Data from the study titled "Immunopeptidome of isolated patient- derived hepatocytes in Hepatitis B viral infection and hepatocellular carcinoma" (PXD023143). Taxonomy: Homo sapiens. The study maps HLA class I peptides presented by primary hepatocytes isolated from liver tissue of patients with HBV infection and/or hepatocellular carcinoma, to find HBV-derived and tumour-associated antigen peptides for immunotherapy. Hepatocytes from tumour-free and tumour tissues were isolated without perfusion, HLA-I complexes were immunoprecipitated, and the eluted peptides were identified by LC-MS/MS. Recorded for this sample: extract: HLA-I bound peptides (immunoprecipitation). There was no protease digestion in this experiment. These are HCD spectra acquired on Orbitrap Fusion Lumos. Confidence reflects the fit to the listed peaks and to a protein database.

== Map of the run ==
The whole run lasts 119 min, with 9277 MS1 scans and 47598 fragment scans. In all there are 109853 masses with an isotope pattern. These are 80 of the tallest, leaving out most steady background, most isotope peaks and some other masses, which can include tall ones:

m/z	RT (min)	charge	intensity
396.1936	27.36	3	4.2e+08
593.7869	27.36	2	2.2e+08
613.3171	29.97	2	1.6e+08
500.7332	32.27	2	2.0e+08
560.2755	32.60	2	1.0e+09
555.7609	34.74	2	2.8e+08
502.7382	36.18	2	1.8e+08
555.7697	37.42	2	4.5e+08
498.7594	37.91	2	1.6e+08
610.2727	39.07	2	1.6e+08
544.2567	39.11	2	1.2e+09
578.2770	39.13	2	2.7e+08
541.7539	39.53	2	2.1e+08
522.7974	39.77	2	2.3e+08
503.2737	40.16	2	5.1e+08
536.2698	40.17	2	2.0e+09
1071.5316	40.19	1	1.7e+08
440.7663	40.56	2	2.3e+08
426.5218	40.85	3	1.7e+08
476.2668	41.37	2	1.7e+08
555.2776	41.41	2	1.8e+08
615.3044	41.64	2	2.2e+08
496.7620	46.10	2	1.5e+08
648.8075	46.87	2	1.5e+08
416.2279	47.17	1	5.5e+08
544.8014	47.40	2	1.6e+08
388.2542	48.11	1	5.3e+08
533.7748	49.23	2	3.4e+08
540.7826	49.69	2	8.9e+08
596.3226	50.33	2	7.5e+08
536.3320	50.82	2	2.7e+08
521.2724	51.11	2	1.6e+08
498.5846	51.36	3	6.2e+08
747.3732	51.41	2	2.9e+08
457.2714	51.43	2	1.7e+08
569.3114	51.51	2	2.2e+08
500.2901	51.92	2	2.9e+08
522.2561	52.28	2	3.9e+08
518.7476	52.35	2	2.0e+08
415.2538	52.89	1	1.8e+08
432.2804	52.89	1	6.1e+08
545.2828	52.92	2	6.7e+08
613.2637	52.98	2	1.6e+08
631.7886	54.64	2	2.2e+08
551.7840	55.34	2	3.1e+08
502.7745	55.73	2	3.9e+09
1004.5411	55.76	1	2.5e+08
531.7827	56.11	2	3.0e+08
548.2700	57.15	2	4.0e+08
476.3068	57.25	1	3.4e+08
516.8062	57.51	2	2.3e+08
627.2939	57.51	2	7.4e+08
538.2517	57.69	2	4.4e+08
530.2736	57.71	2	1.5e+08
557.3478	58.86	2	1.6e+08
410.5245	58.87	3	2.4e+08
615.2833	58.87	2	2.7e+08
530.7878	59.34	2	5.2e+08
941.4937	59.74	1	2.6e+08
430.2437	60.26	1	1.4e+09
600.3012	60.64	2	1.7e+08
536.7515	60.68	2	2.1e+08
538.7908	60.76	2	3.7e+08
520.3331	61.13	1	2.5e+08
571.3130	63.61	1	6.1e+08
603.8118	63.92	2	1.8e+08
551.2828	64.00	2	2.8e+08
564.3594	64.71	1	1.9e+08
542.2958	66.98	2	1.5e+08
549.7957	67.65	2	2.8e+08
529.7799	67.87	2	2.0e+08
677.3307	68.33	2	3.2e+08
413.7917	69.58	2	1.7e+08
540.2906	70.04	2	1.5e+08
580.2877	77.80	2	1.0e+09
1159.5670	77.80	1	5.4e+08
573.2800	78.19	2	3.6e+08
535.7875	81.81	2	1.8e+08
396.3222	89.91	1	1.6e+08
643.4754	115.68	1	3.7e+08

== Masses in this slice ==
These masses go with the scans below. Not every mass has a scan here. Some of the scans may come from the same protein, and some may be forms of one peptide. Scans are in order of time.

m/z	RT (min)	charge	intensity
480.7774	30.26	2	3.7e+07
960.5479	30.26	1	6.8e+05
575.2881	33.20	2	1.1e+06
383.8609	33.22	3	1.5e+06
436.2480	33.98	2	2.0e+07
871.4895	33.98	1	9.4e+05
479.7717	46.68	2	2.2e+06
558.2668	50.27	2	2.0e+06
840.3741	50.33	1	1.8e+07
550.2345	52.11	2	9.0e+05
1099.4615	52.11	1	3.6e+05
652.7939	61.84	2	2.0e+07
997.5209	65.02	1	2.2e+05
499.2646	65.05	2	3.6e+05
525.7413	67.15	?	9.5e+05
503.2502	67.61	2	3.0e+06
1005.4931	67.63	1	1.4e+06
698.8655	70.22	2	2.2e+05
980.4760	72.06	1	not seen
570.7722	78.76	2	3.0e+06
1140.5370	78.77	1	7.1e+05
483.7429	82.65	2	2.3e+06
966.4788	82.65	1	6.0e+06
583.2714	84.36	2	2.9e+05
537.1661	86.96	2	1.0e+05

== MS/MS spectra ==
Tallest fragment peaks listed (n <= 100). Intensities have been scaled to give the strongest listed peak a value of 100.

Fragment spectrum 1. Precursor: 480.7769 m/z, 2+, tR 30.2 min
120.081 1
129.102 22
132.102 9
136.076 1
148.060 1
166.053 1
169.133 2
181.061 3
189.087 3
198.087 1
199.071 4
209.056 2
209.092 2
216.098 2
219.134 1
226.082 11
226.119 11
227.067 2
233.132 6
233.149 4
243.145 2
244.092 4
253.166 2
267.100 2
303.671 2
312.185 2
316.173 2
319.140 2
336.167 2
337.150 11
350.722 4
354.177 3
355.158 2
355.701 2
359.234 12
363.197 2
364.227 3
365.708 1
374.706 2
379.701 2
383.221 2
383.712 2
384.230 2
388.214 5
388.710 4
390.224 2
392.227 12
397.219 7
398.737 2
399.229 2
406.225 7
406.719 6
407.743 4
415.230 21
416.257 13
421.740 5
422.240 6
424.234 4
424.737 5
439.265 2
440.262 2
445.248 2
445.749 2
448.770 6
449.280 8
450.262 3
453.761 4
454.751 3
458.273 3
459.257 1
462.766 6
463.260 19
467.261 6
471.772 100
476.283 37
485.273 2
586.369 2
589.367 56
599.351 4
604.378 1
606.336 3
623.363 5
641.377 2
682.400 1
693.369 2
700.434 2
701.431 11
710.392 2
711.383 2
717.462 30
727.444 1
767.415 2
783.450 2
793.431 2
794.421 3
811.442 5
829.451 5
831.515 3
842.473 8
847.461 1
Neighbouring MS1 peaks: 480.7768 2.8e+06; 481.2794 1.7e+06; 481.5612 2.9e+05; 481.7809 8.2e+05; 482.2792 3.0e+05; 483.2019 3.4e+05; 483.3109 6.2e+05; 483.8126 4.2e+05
Call: ENKIRSTL (prob. 0.99)
Identified fragments:
132.102 → y1
189.087 → ST internal
216.098 → a2
226.082 → b2-H2O
227.067 → b2-NH3
233.149 → y2
243.145 → NK internal
244.092 → b2
312.185 → b5-H2O^2+
350.722 → y6-NH3^2+
354.177 → b3-H2O
355.158 → b3-NH3
355.701 → b6-H2O^2+
359.234 → y6^2+
406.225 → b7-H2O^2+
406.719 → b7-NH3^2+
407.743 → y7-NH3^2+
415.230 → b7^2+
416.257 → y7^2+
458.273 → y4-H2O
459.257 → y4-NH3
467.261 → b4-H2O
471.772 → prec-H2O^2+
476.283 → y4
485.273 → b4
589.367 → y5
623.363 → b5-H2O
641.377 → b5
700.434 → y6-NH3
710.392 → b6-H2O
711.383 → b6-NH3
717.462 → y6
811.442 → b7-H2O
829.451 → b7

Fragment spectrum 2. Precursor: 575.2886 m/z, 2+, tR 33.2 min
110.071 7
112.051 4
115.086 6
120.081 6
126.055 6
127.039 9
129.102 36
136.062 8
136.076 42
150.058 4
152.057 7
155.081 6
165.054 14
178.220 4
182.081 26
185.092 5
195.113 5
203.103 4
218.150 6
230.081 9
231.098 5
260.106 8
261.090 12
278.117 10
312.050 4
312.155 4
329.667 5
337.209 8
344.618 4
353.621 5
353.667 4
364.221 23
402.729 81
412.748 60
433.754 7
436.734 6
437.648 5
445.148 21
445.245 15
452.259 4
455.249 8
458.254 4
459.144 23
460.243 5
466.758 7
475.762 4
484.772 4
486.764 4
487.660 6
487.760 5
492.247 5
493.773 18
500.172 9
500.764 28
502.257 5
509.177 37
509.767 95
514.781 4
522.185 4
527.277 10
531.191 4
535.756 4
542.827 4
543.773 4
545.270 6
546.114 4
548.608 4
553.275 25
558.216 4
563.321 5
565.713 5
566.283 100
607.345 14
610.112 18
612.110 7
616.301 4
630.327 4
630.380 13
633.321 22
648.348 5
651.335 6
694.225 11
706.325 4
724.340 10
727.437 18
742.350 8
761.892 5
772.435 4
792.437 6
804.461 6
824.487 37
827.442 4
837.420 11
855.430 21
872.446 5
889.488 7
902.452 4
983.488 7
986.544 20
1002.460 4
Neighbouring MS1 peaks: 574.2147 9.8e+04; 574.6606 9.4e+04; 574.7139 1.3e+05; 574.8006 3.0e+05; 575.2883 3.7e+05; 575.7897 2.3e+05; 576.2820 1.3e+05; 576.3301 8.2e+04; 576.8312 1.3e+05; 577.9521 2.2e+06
Call: ETDRRTLQM (prob. 0.95)
Identified fragments:
150.058 → y1
203.103 → a2
231.098 → b2
260.106 → y2-H2O
261.090 → y2-NH3
278.117 → y2
329.667 → b5^2+
402.729 → y6^2+
436.734 → b7^2+
460.243 → y7^2+
492.247 → y4
500.764 → b8^2+
502.257 → y8-NH3^2+
566.283 → prec-H2O^2+
648.348 → y5
742.350 → b6-NH3
804.461 → y6
855.430 → b7-NH3
902.452 → y7-NH3
983.488 → b8-NH3

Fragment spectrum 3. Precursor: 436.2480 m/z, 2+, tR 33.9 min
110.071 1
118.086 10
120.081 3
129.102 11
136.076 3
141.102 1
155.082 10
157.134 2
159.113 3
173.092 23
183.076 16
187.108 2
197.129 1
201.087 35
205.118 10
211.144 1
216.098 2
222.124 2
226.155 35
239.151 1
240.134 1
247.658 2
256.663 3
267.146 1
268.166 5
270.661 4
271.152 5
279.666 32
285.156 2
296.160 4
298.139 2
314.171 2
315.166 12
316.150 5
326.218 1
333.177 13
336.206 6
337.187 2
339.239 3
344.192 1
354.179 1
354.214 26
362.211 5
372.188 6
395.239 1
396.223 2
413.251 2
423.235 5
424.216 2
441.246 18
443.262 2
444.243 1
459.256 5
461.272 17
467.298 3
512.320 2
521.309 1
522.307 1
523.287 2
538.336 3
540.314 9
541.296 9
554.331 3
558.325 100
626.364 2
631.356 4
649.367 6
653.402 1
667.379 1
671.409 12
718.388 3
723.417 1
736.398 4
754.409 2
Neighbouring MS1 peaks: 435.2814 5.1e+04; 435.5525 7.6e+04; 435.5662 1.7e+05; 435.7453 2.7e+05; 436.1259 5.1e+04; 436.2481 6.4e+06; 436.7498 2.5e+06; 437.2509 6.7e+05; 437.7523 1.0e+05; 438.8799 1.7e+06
Call: EALPKQSV (prob. 0.99)
Identified fragments:
118.086 → y1
173.092 → a2
183.076 → b2-H2O
187.108 → y2-H2O
201.087 → b2
205.118 → y2
211.144 → LP internal
216.098 → QS internal
226.155 → PK internal
270.661 → y5-H2O^2+
271.152 → y5-NH3^2+
279.666 → y5^2+
296.160 → b3-H2O
314.171 → b3
315.166 → y3-H2O
316.150 → y3-NH3
333.177 → y3
336.206 → y6^2+
339.239 → LPK internal
344.192 → KQS internal
354.214 → PKQ internal
441.246 → PKQS internal
443.262 → y4-H2O
444.243 → y4-NH3
461.272 → y4
467.298 → LPKQ internal
521.309 → b5-H2O
540.314 → y5-H2O
541.296 → y5-NH3
558.325 → y5
649.367 → b6-H2O
653.402 → y6-H2O
667.379 → b6
671.409 → y6
736.398 → b7-H2O
754.409 → b7

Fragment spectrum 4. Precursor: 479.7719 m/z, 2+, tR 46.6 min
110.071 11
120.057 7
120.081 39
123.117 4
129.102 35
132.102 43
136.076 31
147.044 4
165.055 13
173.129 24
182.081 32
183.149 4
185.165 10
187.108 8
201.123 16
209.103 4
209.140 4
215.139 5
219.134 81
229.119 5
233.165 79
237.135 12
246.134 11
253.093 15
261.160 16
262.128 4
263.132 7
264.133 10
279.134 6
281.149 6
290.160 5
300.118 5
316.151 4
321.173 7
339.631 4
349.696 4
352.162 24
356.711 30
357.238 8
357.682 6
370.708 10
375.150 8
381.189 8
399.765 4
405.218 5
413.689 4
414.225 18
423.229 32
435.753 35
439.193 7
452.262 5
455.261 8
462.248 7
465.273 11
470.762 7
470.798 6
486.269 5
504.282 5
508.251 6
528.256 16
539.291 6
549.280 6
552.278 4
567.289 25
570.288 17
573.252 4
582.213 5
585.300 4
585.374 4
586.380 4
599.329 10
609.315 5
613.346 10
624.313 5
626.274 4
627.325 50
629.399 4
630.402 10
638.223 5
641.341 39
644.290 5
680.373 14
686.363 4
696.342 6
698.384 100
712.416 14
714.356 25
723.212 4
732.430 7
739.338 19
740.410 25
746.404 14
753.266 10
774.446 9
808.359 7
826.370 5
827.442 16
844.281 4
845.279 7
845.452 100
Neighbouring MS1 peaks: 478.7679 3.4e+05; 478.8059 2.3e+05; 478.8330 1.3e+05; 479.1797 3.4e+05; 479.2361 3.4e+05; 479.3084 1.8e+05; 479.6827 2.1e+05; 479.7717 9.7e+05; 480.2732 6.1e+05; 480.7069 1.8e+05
Call: IFKDHVSL (prob. 0.99)
Identified fragments:
110.071 → Imm-H
120.081 → Imm-F
132.102 → y1
187.108 → VS internal
201.123 → y2-H2O
209.140 → HV-CO internal
219.134 → y2
233.165 → a2
237.135 → HV internal
253.093 → DH internal
261.160 → b2
321.173 → b5^2+
349.696 → y6^2+
352.162 → DHV internal
370.708 → b6^2+
381.189 → KDH internal
405.218 → b7-H2O^2+
414.225 → b7^2+
423.229 → y7^2+
439.193 → DHVS internal
455.261 → y4
470.762 → prec-H2O^2+
486.269 → b4-H2O
504.282 → b4
528.256 → FKDH internal
552.278 → y5-H2O
570.288 → y5
613.346 → a5
624.313 → b5-NH3
641.341 → b5
680.373 → y6-H2O
698.384 → y6
712.416 → a6
740.410 → b6
827.442 → b7
845.452 → y7

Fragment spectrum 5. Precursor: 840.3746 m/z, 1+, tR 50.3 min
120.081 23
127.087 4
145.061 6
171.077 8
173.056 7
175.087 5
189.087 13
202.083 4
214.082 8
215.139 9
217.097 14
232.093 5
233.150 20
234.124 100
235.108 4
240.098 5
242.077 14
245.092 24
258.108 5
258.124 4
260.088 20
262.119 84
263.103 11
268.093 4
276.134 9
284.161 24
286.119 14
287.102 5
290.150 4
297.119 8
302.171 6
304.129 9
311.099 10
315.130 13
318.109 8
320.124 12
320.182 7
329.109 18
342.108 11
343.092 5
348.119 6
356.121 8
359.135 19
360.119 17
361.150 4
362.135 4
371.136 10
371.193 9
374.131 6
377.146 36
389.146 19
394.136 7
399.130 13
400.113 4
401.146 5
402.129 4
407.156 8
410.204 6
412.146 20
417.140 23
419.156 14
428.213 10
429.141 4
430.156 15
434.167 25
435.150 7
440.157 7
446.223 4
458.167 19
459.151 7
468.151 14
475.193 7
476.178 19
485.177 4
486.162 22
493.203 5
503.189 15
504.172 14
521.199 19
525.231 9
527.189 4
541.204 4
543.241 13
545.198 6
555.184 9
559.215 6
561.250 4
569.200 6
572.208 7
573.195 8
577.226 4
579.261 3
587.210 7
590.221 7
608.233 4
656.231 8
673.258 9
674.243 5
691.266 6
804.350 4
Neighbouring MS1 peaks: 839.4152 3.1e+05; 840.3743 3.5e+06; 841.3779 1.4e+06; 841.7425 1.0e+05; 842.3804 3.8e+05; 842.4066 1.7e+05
Call: NFDGSSTL (prob. 0.99)
Identified fragments:
120.081 → Imm-F
214.082 → GSS-H2O internal
215.139 → y2-H2O
232.093 → GSS internal
233.150 → y2
234.124 → a2
242.077 → DGS-H2O internal
260.088 → DGS internal
262.119 → b2
302.171 → y3-H2O
320.124 → FDG internal
320.182 → y3
377.146 → b3
407.156 → FDGS internal
417.140 → b4-NH3
434.167 → b4
446.223 → y5-H2O
493.203 → a5
503.189 → b5-H2O
504.172 → b5-NH3
521.199 → b5
561.250 → y6-H2O
579.261 → y6
590.221 → b6-H2O
608.233 → b6
691.266 → b7-H2O

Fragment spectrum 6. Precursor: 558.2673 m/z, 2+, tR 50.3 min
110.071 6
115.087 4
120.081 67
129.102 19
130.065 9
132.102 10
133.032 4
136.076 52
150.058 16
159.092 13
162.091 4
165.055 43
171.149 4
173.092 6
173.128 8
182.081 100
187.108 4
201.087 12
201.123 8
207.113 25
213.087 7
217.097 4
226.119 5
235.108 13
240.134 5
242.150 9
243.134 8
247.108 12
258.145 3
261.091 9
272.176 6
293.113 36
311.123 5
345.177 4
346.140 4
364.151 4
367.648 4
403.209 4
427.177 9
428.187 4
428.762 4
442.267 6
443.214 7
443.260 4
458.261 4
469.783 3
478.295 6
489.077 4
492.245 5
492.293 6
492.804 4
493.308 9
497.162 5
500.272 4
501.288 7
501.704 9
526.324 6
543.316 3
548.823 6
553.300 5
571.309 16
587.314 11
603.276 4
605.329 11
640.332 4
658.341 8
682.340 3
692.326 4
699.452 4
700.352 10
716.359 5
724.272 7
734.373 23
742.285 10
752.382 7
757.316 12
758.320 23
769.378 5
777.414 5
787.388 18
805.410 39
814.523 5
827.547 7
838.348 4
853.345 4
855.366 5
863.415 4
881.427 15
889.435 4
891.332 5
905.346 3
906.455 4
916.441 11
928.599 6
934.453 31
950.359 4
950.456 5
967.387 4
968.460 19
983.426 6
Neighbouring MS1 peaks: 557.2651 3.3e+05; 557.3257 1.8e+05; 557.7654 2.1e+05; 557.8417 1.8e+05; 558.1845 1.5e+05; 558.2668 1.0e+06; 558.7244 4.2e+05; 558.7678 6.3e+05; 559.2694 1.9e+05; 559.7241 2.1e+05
Call: FSEKLEAEY (prob. 0.99)
Identified fragments:
120.081 → Imm-F
136.076 → Imm-Y
173.092 → EA-CO internal
182.081 → y1
201.087 → EA internal
207.113 → a2
217.097 → b2-H2O
235.108 → b2
240.134 → EK-H2O internal
243.134 → LE internal
258.145 → EK internal
293.113 → y2-H2O
311.123 → y2
345.177 → SEK internal
346.140 → b3-H2O
364.151 → b3
403.209 → b7^2+
442.267 → KLEA internal
443.214 → LEAE internal
458.261 → SEKL internal
492.245 → b4
500.272 → EKLE internal
587.314 → b5-H2O
605.329 → b5
716.359 → b6-H2O
734.373 → b6
752.382 → y6
777.414 → a7
805.410 → b7
863.415 → y7-H2O
881.427 → y7
906.455 → a8
916.441 → b8-H2O
934.453 → b8
968.460 → y8

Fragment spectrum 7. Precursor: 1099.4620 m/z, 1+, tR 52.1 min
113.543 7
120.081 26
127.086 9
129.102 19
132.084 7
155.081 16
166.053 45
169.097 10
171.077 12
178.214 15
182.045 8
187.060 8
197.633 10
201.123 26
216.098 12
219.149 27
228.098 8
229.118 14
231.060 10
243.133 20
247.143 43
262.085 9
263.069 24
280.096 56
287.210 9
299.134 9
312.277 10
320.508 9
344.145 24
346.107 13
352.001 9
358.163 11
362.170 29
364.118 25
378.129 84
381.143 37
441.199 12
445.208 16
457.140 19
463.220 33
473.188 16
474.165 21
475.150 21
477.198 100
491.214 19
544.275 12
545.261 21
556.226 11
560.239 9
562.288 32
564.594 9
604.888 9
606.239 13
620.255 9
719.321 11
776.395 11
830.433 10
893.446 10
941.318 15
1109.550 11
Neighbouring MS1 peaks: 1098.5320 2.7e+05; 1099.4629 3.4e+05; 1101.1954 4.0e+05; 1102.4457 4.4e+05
Call: VFDDIETNM[Oxidation] (prob. 0.98)
Identified fragments:
120.081 → Imm-F
166.053 → y1
216.098 → y2-CH4SO
219.149 → a2
247.143 → b2
262.085 → y2-H2O
280.096 → y2
344.145 → DDI internal
358.163 → DIE internal
362.170 → b3
378.129 → FDD internal
381.143 → y3
473.188 → DDIE internal
477.198 → b4
491.214 → FDDI internal
606.239 → y5-NH3
719.321 → b6

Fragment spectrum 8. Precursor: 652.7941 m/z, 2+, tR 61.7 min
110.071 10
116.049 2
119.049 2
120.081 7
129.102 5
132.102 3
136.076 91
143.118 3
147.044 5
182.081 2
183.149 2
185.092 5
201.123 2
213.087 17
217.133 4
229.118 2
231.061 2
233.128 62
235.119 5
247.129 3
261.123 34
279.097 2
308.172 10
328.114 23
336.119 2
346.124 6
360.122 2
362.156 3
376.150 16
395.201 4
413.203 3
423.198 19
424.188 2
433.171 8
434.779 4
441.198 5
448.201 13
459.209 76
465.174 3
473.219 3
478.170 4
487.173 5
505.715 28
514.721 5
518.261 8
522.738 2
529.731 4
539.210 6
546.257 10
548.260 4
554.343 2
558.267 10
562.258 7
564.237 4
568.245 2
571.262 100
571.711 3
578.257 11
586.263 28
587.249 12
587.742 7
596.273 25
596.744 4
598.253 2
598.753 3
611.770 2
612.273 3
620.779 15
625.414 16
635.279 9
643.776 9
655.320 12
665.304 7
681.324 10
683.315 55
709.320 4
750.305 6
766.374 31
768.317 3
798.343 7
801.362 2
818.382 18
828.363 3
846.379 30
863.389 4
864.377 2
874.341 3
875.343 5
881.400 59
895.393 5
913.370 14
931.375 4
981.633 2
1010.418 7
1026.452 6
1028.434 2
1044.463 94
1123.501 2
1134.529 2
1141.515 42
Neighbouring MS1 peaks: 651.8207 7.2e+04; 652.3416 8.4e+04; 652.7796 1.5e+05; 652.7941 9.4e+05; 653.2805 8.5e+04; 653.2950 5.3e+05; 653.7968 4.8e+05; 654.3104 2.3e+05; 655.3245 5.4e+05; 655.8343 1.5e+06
Call: YPYDGIHPDDL (prob. 0.99)
Identified fragments:
110.071 → Imm-H
132.102 → y1
136.076 → Imm-Y
185.092 → PD-CO internal
213.087 → PD internal
229.118 → y2-H2O
231.061 → DD internal
233.128 → a2
235.119 → HP internal
247.129 → y2
261.123 → b2
279.097 → YD internal
308.172 → GIH internal
328.114 → PDD internal
336.119 → YDG internal
362.156 → y3
376.150 → PYD internal
423.198 → DGIH internal
424.188 → b3
433.171 → PYDG internal
441.198 → y4-H2O
459.209 → y4
465.174 → HPDD internal
522.738 → y9^2+
529.731 → b9^2+
539.210 → b4
546.257 → PYDGI internal
562.258 → y10-H2O^2+
571.262 → y10^2+
578.257 → y5-H2O
587.249 → b10^2+
596.273 → y5
681.324 → a6
683.315 → PYDGIH internal
709.320 → b6
766.374 → y7
818.382 → a7
828.363 → b7-H2O
846.379 → b7
863.389 → y8-H2O
881.400 → y8
1026.452 → y9-H2O
1044.463 → y9
1123.501 → y10-H2O
1141.515 → y10

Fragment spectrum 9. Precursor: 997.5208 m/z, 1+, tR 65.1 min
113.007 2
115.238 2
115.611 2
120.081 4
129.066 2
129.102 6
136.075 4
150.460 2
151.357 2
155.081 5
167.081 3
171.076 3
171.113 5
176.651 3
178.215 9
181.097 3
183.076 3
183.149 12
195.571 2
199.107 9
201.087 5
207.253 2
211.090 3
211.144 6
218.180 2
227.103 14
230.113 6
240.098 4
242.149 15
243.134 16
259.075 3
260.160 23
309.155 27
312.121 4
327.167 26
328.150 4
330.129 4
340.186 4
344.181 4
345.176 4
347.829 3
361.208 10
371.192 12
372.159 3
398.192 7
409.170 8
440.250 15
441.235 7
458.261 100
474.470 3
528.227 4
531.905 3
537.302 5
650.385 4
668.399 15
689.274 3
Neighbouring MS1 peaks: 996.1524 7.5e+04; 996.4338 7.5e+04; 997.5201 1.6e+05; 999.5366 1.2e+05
Call: EAEPLPTQL (prob. 0.99)
Identified fragments:
171.113 → PT-CO internal
181.097 → PT-H2O internal
183.149 → PL-CO internal
199.107 → PT internal
201.087 → b2
211.144 → PL internal
227.103 → EP internal
230.113 → TQ internal
242.149 → y2-H2O
260.160 → y2
309.155 → PTQ-H2O internal
327.167 → PTQ internal
330.129 → b3
340.186 → EPL internal
361.208 → y3
409.170 → b4-H2O
440.250 → y4-H2O
441.235 → y4-NH3
458.261 → y4
537.302 → PLPTQ internal
650.385 → y6-H2O
668.399 → y6

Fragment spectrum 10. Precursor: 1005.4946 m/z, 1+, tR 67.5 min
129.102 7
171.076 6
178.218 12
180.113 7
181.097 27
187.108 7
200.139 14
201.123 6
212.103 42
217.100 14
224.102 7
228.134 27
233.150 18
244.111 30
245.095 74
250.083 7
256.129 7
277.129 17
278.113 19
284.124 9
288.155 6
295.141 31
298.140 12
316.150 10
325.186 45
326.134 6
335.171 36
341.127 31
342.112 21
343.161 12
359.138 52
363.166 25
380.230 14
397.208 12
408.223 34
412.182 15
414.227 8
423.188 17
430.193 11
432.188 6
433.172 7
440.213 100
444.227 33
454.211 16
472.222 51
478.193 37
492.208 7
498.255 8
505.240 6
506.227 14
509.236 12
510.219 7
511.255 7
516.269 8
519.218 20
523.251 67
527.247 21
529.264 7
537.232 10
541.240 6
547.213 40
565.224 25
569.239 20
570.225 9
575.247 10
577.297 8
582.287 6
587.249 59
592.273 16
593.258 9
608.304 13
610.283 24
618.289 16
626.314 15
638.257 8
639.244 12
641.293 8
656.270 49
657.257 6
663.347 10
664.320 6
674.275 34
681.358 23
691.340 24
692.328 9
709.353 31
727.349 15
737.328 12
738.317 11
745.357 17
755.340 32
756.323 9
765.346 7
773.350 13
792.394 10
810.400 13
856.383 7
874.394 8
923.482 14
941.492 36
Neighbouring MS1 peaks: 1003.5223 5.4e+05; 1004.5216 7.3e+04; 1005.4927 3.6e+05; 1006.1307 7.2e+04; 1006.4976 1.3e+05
Call: M[Oxidation]PNLDSVTL (prob. 0.99)
Identified fragments:
181.097 → b2-CH4SO
217.100 → a2
233.150 → y2
245.095 → b2
288.155 → SVT internal
295.141 → b3-CH4SO
298.140 → LDS-H2O internal
316.150 → LDS internal
325.186 → PNL internal
343.161 → NLD internal
359.138 → b3
408.223 → b4-CH4SO
430.193 → NLDS internal
440.213 → PNLD internal
444.227 → a4
454.211 → b4-H2O
472.222 → b4
516.269 → y5-H2O
523.251 → b5-CH4SO
527.247 → PNLDS internal
569.239 → b5-H2O
570.225 → b5-NH3
587.249 → b5
610.283 → b6-CH4SO
626.314 → PNLDSV internal
656.270 → b6-H2O
657.257 → b6-NH3
674.275 → b6
709.353 → b7-CH4SO
745.357 → a7
755.340 → b7-H2O
756.323 → b7-NH3
773.350 → b7
810.400 → b8-CH4SO
856.383 → b8-H2O
874.394 → b8
941.492 → prec-CH4SO

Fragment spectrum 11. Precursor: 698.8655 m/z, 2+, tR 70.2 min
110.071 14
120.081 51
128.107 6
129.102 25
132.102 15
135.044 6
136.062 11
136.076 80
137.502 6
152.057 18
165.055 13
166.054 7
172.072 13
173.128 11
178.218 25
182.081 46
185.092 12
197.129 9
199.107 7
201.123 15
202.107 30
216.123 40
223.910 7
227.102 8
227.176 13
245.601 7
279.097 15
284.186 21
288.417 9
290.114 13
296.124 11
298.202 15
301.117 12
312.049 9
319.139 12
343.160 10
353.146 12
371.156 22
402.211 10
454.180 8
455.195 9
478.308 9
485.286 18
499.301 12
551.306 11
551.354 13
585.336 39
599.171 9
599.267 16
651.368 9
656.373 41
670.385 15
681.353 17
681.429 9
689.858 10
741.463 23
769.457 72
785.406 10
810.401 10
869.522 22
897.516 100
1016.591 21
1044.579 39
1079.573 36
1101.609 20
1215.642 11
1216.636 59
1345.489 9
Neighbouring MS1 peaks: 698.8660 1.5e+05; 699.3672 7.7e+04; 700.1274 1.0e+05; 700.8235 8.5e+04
Call: VTDRLAIQFGNY (prob. 0.99)
Identified fragments:
120.081 → Imm-F
136.076 → Imm-Y
172.072 → GN internal
173.128 → a2
182.081 → y1
201.123 → b2
279.097 → y2-NH3
296.124 → y2
319.139 → FGN internal
353.146 → y3
551.306 → b10^2+
585.336 → b5
656.373 → b6
689.858 → prec-H2O^2+
741.463 → a7
769.457 → b7
869.522 → a8
897.516 → b8
1016.591 → a9
1044.579 → b9
1101.609 → b10
1215.642 → b11

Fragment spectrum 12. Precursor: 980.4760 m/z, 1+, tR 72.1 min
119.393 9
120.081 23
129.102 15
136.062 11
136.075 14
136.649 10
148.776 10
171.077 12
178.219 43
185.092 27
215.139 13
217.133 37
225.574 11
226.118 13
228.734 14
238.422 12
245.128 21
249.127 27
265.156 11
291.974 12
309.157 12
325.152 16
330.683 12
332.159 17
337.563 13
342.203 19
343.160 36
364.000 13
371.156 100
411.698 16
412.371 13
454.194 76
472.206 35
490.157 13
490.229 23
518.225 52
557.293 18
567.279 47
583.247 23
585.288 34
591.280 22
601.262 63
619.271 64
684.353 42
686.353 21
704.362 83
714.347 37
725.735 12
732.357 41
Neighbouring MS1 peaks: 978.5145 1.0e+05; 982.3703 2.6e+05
Call: FPSGETIVM (prob. 0.98)
Identified fragments:
120.081 → Imm-F
217.133 → a2
245.128 → b2
249.127 → y2
332.159 → b3
371.156 → PSGE internal
472.206 → PSGET internal
490.229 → a5
518.225 → b5
585.288 → PSGETI internal
591.280 → a6
601.262 → b6-H2O
619.271 → b6
704.362 → a7
714.347 → b7-H2O
732.357 → b7

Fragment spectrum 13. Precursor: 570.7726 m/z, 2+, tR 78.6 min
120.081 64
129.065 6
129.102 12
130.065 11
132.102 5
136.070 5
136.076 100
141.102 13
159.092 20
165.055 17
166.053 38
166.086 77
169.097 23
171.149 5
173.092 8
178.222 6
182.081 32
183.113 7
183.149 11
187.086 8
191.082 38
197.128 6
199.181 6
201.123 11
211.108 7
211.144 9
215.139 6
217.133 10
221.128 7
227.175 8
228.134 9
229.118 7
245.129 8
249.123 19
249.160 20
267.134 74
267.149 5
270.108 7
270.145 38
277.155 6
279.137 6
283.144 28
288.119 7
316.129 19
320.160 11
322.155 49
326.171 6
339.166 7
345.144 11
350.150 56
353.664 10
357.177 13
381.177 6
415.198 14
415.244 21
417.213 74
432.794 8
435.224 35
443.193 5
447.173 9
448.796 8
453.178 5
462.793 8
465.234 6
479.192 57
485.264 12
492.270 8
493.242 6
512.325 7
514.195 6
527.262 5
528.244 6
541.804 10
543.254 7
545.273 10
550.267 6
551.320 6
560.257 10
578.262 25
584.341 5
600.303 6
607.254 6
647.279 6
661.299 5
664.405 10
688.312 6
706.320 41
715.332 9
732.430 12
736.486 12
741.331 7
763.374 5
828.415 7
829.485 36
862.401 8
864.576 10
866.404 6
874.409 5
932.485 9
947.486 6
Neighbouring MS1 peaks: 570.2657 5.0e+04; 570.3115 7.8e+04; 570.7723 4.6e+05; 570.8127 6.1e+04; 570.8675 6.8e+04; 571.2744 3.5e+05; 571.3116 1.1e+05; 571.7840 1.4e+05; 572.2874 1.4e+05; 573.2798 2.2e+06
Call: YWEVQPATF (prob. 0.99)
Identified fragments:
120.081 → Imm-F
136.076 → Imm-Y
141.102 → PA-CO internal
159.092 → Imm-W
166.086 → y1
169.097 → PA internal
173.092 → AT internal
201.123 → EV-CO internal
211.108 → EV-H2O internal
228.134 → VQ internal
229.118 → EV internal
249.123 → y2-H2O
267.134 → y2
270.145 → PAT internal
316.129 → WE internal
320.160 → y3-H2O
322.155 → a2
339.166 → EVQ-H2O internal
350.150 → b2
357.177 → EVQ internal
415.198 → WEV internal
417.213 → y4-H2O
435.224 → y4
479.192 → b3
543.254 → WEVQ internal
545.273 → y5-H2O
550.267 → a4
578.262 → b4
688.312 → b5-H2O
706.320 → b5
874.409 → b7

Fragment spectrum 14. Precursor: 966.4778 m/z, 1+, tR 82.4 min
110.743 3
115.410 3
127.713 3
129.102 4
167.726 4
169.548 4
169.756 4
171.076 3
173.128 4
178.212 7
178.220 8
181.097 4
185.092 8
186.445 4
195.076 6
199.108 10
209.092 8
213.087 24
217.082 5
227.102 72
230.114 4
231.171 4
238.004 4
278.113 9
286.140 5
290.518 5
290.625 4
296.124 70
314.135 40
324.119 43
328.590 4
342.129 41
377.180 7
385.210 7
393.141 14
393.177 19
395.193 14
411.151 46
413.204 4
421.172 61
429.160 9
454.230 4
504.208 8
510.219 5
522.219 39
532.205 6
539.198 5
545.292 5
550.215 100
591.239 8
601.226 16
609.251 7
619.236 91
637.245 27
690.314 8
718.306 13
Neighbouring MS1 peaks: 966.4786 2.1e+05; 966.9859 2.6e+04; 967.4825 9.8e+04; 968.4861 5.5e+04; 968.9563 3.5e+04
Call: [Gln->pyro-Glu]-QPDPESVVL (prob. 0.99)
Identified fragments:
181.097 → a2
185.092 → PD-CO internal
199.108 → PE-CO internal
209.092 → b2
213.087 → PD internal
217.082 → ES internal
227.102 → PE internal
231.171 → y2
296.124 → a3
314.135 → PES internal
324.119 → b3
342.129 → DPE internal
393.177 → a4
413.204 → PESV internal
421.172 → b4
429.160 → DPES internal
522.219 → a5
532.205 → b5-H2O
550.215 → b5
609.251 → a6
619.236 → b6-H2O
637.245 → b6
718.306 → b7-H2O

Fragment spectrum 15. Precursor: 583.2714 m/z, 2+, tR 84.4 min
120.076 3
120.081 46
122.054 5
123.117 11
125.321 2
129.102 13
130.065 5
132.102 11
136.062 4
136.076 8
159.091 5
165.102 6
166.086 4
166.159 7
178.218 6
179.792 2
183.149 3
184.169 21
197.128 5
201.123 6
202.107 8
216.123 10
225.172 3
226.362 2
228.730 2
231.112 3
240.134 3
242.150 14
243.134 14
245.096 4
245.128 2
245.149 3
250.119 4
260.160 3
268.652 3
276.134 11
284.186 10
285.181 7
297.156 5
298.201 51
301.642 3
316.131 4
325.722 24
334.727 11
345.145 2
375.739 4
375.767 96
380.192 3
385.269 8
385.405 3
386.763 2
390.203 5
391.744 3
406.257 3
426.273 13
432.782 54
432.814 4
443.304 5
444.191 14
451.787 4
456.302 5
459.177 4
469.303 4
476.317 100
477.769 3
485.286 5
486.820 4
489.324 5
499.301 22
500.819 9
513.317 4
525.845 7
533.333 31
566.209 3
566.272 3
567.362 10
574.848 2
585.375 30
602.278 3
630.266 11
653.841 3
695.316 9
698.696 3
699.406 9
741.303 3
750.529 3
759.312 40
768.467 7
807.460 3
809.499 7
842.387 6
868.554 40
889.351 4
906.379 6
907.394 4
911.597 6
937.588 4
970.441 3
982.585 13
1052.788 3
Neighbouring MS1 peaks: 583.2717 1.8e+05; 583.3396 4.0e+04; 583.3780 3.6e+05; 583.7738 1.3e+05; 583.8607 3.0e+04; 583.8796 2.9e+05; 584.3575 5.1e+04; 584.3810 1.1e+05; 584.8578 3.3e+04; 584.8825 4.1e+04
Call: M[Oxidation]PAQWEFQI (prob. 0.99)
Identified fragments:
120.081 → Imm-F
132.102 → y1
159.091 → Imm-W
242.150 → y2-H2O
243.134 → y2-NH3
245.096 → b2
260.160 → y2
316.131 → b3
380.192 → b4-CH4SO
390.203 → y3-NH3
444.191 → b4
566.272 → b5-CH4SO
602.278 → a5
630.266 → b5
695.316 → b6-CH4SO
741.303 → b6-H2O
759.312 → b6
842.387 → b7-CH4SO
889.351 → b7-NH3
906.379 → b7
970.441 → b8-CH4SO

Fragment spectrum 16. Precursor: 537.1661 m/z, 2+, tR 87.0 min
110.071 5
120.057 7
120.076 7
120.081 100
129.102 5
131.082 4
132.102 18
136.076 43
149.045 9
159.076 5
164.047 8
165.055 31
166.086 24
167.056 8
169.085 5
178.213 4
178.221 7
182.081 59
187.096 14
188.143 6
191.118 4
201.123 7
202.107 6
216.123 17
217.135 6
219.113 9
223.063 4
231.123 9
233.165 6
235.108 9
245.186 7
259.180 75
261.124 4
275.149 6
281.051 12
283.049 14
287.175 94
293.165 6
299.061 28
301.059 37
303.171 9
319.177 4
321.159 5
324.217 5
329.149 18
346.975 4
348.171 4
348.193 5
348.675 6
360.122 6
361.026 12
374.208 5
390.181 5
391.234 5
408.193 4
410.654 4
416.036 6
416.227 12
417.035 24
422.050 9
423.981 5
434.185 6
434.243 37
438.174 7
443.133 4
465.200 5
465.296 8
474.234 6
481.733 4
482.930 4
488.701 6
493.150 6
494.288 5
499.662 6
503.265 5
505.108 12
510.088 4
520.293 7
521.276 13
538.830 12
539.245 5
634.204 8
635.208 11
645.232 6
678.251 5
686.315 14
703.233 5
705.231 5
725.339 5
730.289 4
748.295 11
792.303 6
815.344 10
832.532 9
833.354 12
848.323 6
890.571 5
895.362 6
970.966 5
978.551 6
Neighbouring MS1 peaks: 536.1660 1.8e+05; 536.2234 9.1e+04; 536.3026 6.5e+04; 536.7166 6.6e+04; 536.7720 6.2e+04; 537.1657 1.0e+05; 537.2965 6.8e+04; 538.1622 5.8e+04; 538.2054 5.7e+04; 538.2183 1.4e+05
Call: no peptide assigned

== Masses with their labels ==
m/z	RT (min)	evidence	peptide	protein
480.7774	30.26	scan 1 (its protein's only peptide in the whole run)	ENKIRSTL	CAPZB (rests on one peptide)
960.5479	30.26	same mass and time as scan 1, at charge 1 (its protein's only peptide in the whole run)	ENKIRSTL	CAPZB (rests on one peptide)
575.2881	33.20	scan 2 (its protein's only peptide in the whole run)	ETDRRTLQM	NDUFA13 (rests on one peptide)
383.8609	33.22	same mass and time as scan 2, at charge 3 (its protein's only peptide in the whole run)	ETDRRTLQM	NDUFA13 (rests on one peptide)
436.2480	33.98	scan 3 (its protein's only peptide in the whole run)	EALPKQSV	BTF3 (rests on one peptide)
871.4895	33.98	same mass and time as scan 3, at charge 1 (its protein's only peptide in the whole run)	EALPKQSV	BTF3 (rests on one peptide)
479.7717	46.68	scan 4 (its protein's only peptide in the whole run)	IFKDHVSL	UBL5 (rests on one peptide)
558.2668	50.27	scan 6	FSEKLEAEY	SEC23IP
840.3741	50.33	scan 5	NFDGSSTL	GLUL
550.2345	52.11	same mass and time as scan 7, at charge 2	VFDDIETNM[Oxidation]	ATP11C
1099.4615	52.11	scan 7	VFDDIETNM[Oxidation]	ATP11C
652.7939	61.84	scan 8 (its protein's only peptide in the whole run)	YPYDGIHPDDL	LYN (rests on one peptide)
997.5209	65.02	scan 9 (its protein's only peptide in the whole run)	EAEPLPTQL	ADRA2A (rests on one peptide)
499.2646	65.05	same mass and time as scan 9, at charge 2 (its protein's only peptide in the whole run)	EAEPLPTQL	ADRA2A (rests on one peptide)
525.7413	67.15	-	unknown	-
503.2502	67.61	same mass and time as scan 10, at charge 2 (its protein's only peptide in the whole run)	M[Oxidation]PNLDSVTL	COG6 (rests on one peptide)
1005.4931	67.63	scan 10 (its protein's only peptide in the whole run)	M[Oxidation]PNLDSVTL	COG6 (rests on one peptide)
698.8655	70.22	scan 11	VTDRLAIQFGNY	BGN
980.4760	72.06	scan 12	FPSGETIVM	SEC23IP
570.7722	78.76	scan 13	YWEVQPATF	BGN
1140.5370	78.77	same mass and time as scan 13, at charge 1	YWEVQPATF	BGN
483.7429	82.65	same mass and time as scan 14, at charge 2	[Gln->pyro-Glu]-QPDPESVVL	SEC23IP
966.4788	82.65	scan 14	[Gln->pyro-Glu]-QPDPESVVL	SEC23IP
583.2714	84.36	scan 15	M[Oxidation]PAQWEFQI	GLUL
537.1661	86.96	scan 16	unknown	-

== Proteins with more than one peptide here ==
- Scans 5 and 15: 2 peptides of Glutamine synthetase (GLUL, P15104). These scans cover residues 61-68 and 198-206 of its 373 residues.
- Scans 6, 12 and 14: 3 peptides of SEC23-interacting protein (SEC23IP, Q9Y6Y8). These scans cover residues 304-312, 362-370 and 385-393 of its 1000 residues.
- Scans 11 and 13: 2 peptides of Biglycan (BGN, P21810). These scans cover residues 344-352 and 355-366 of its 368 residues.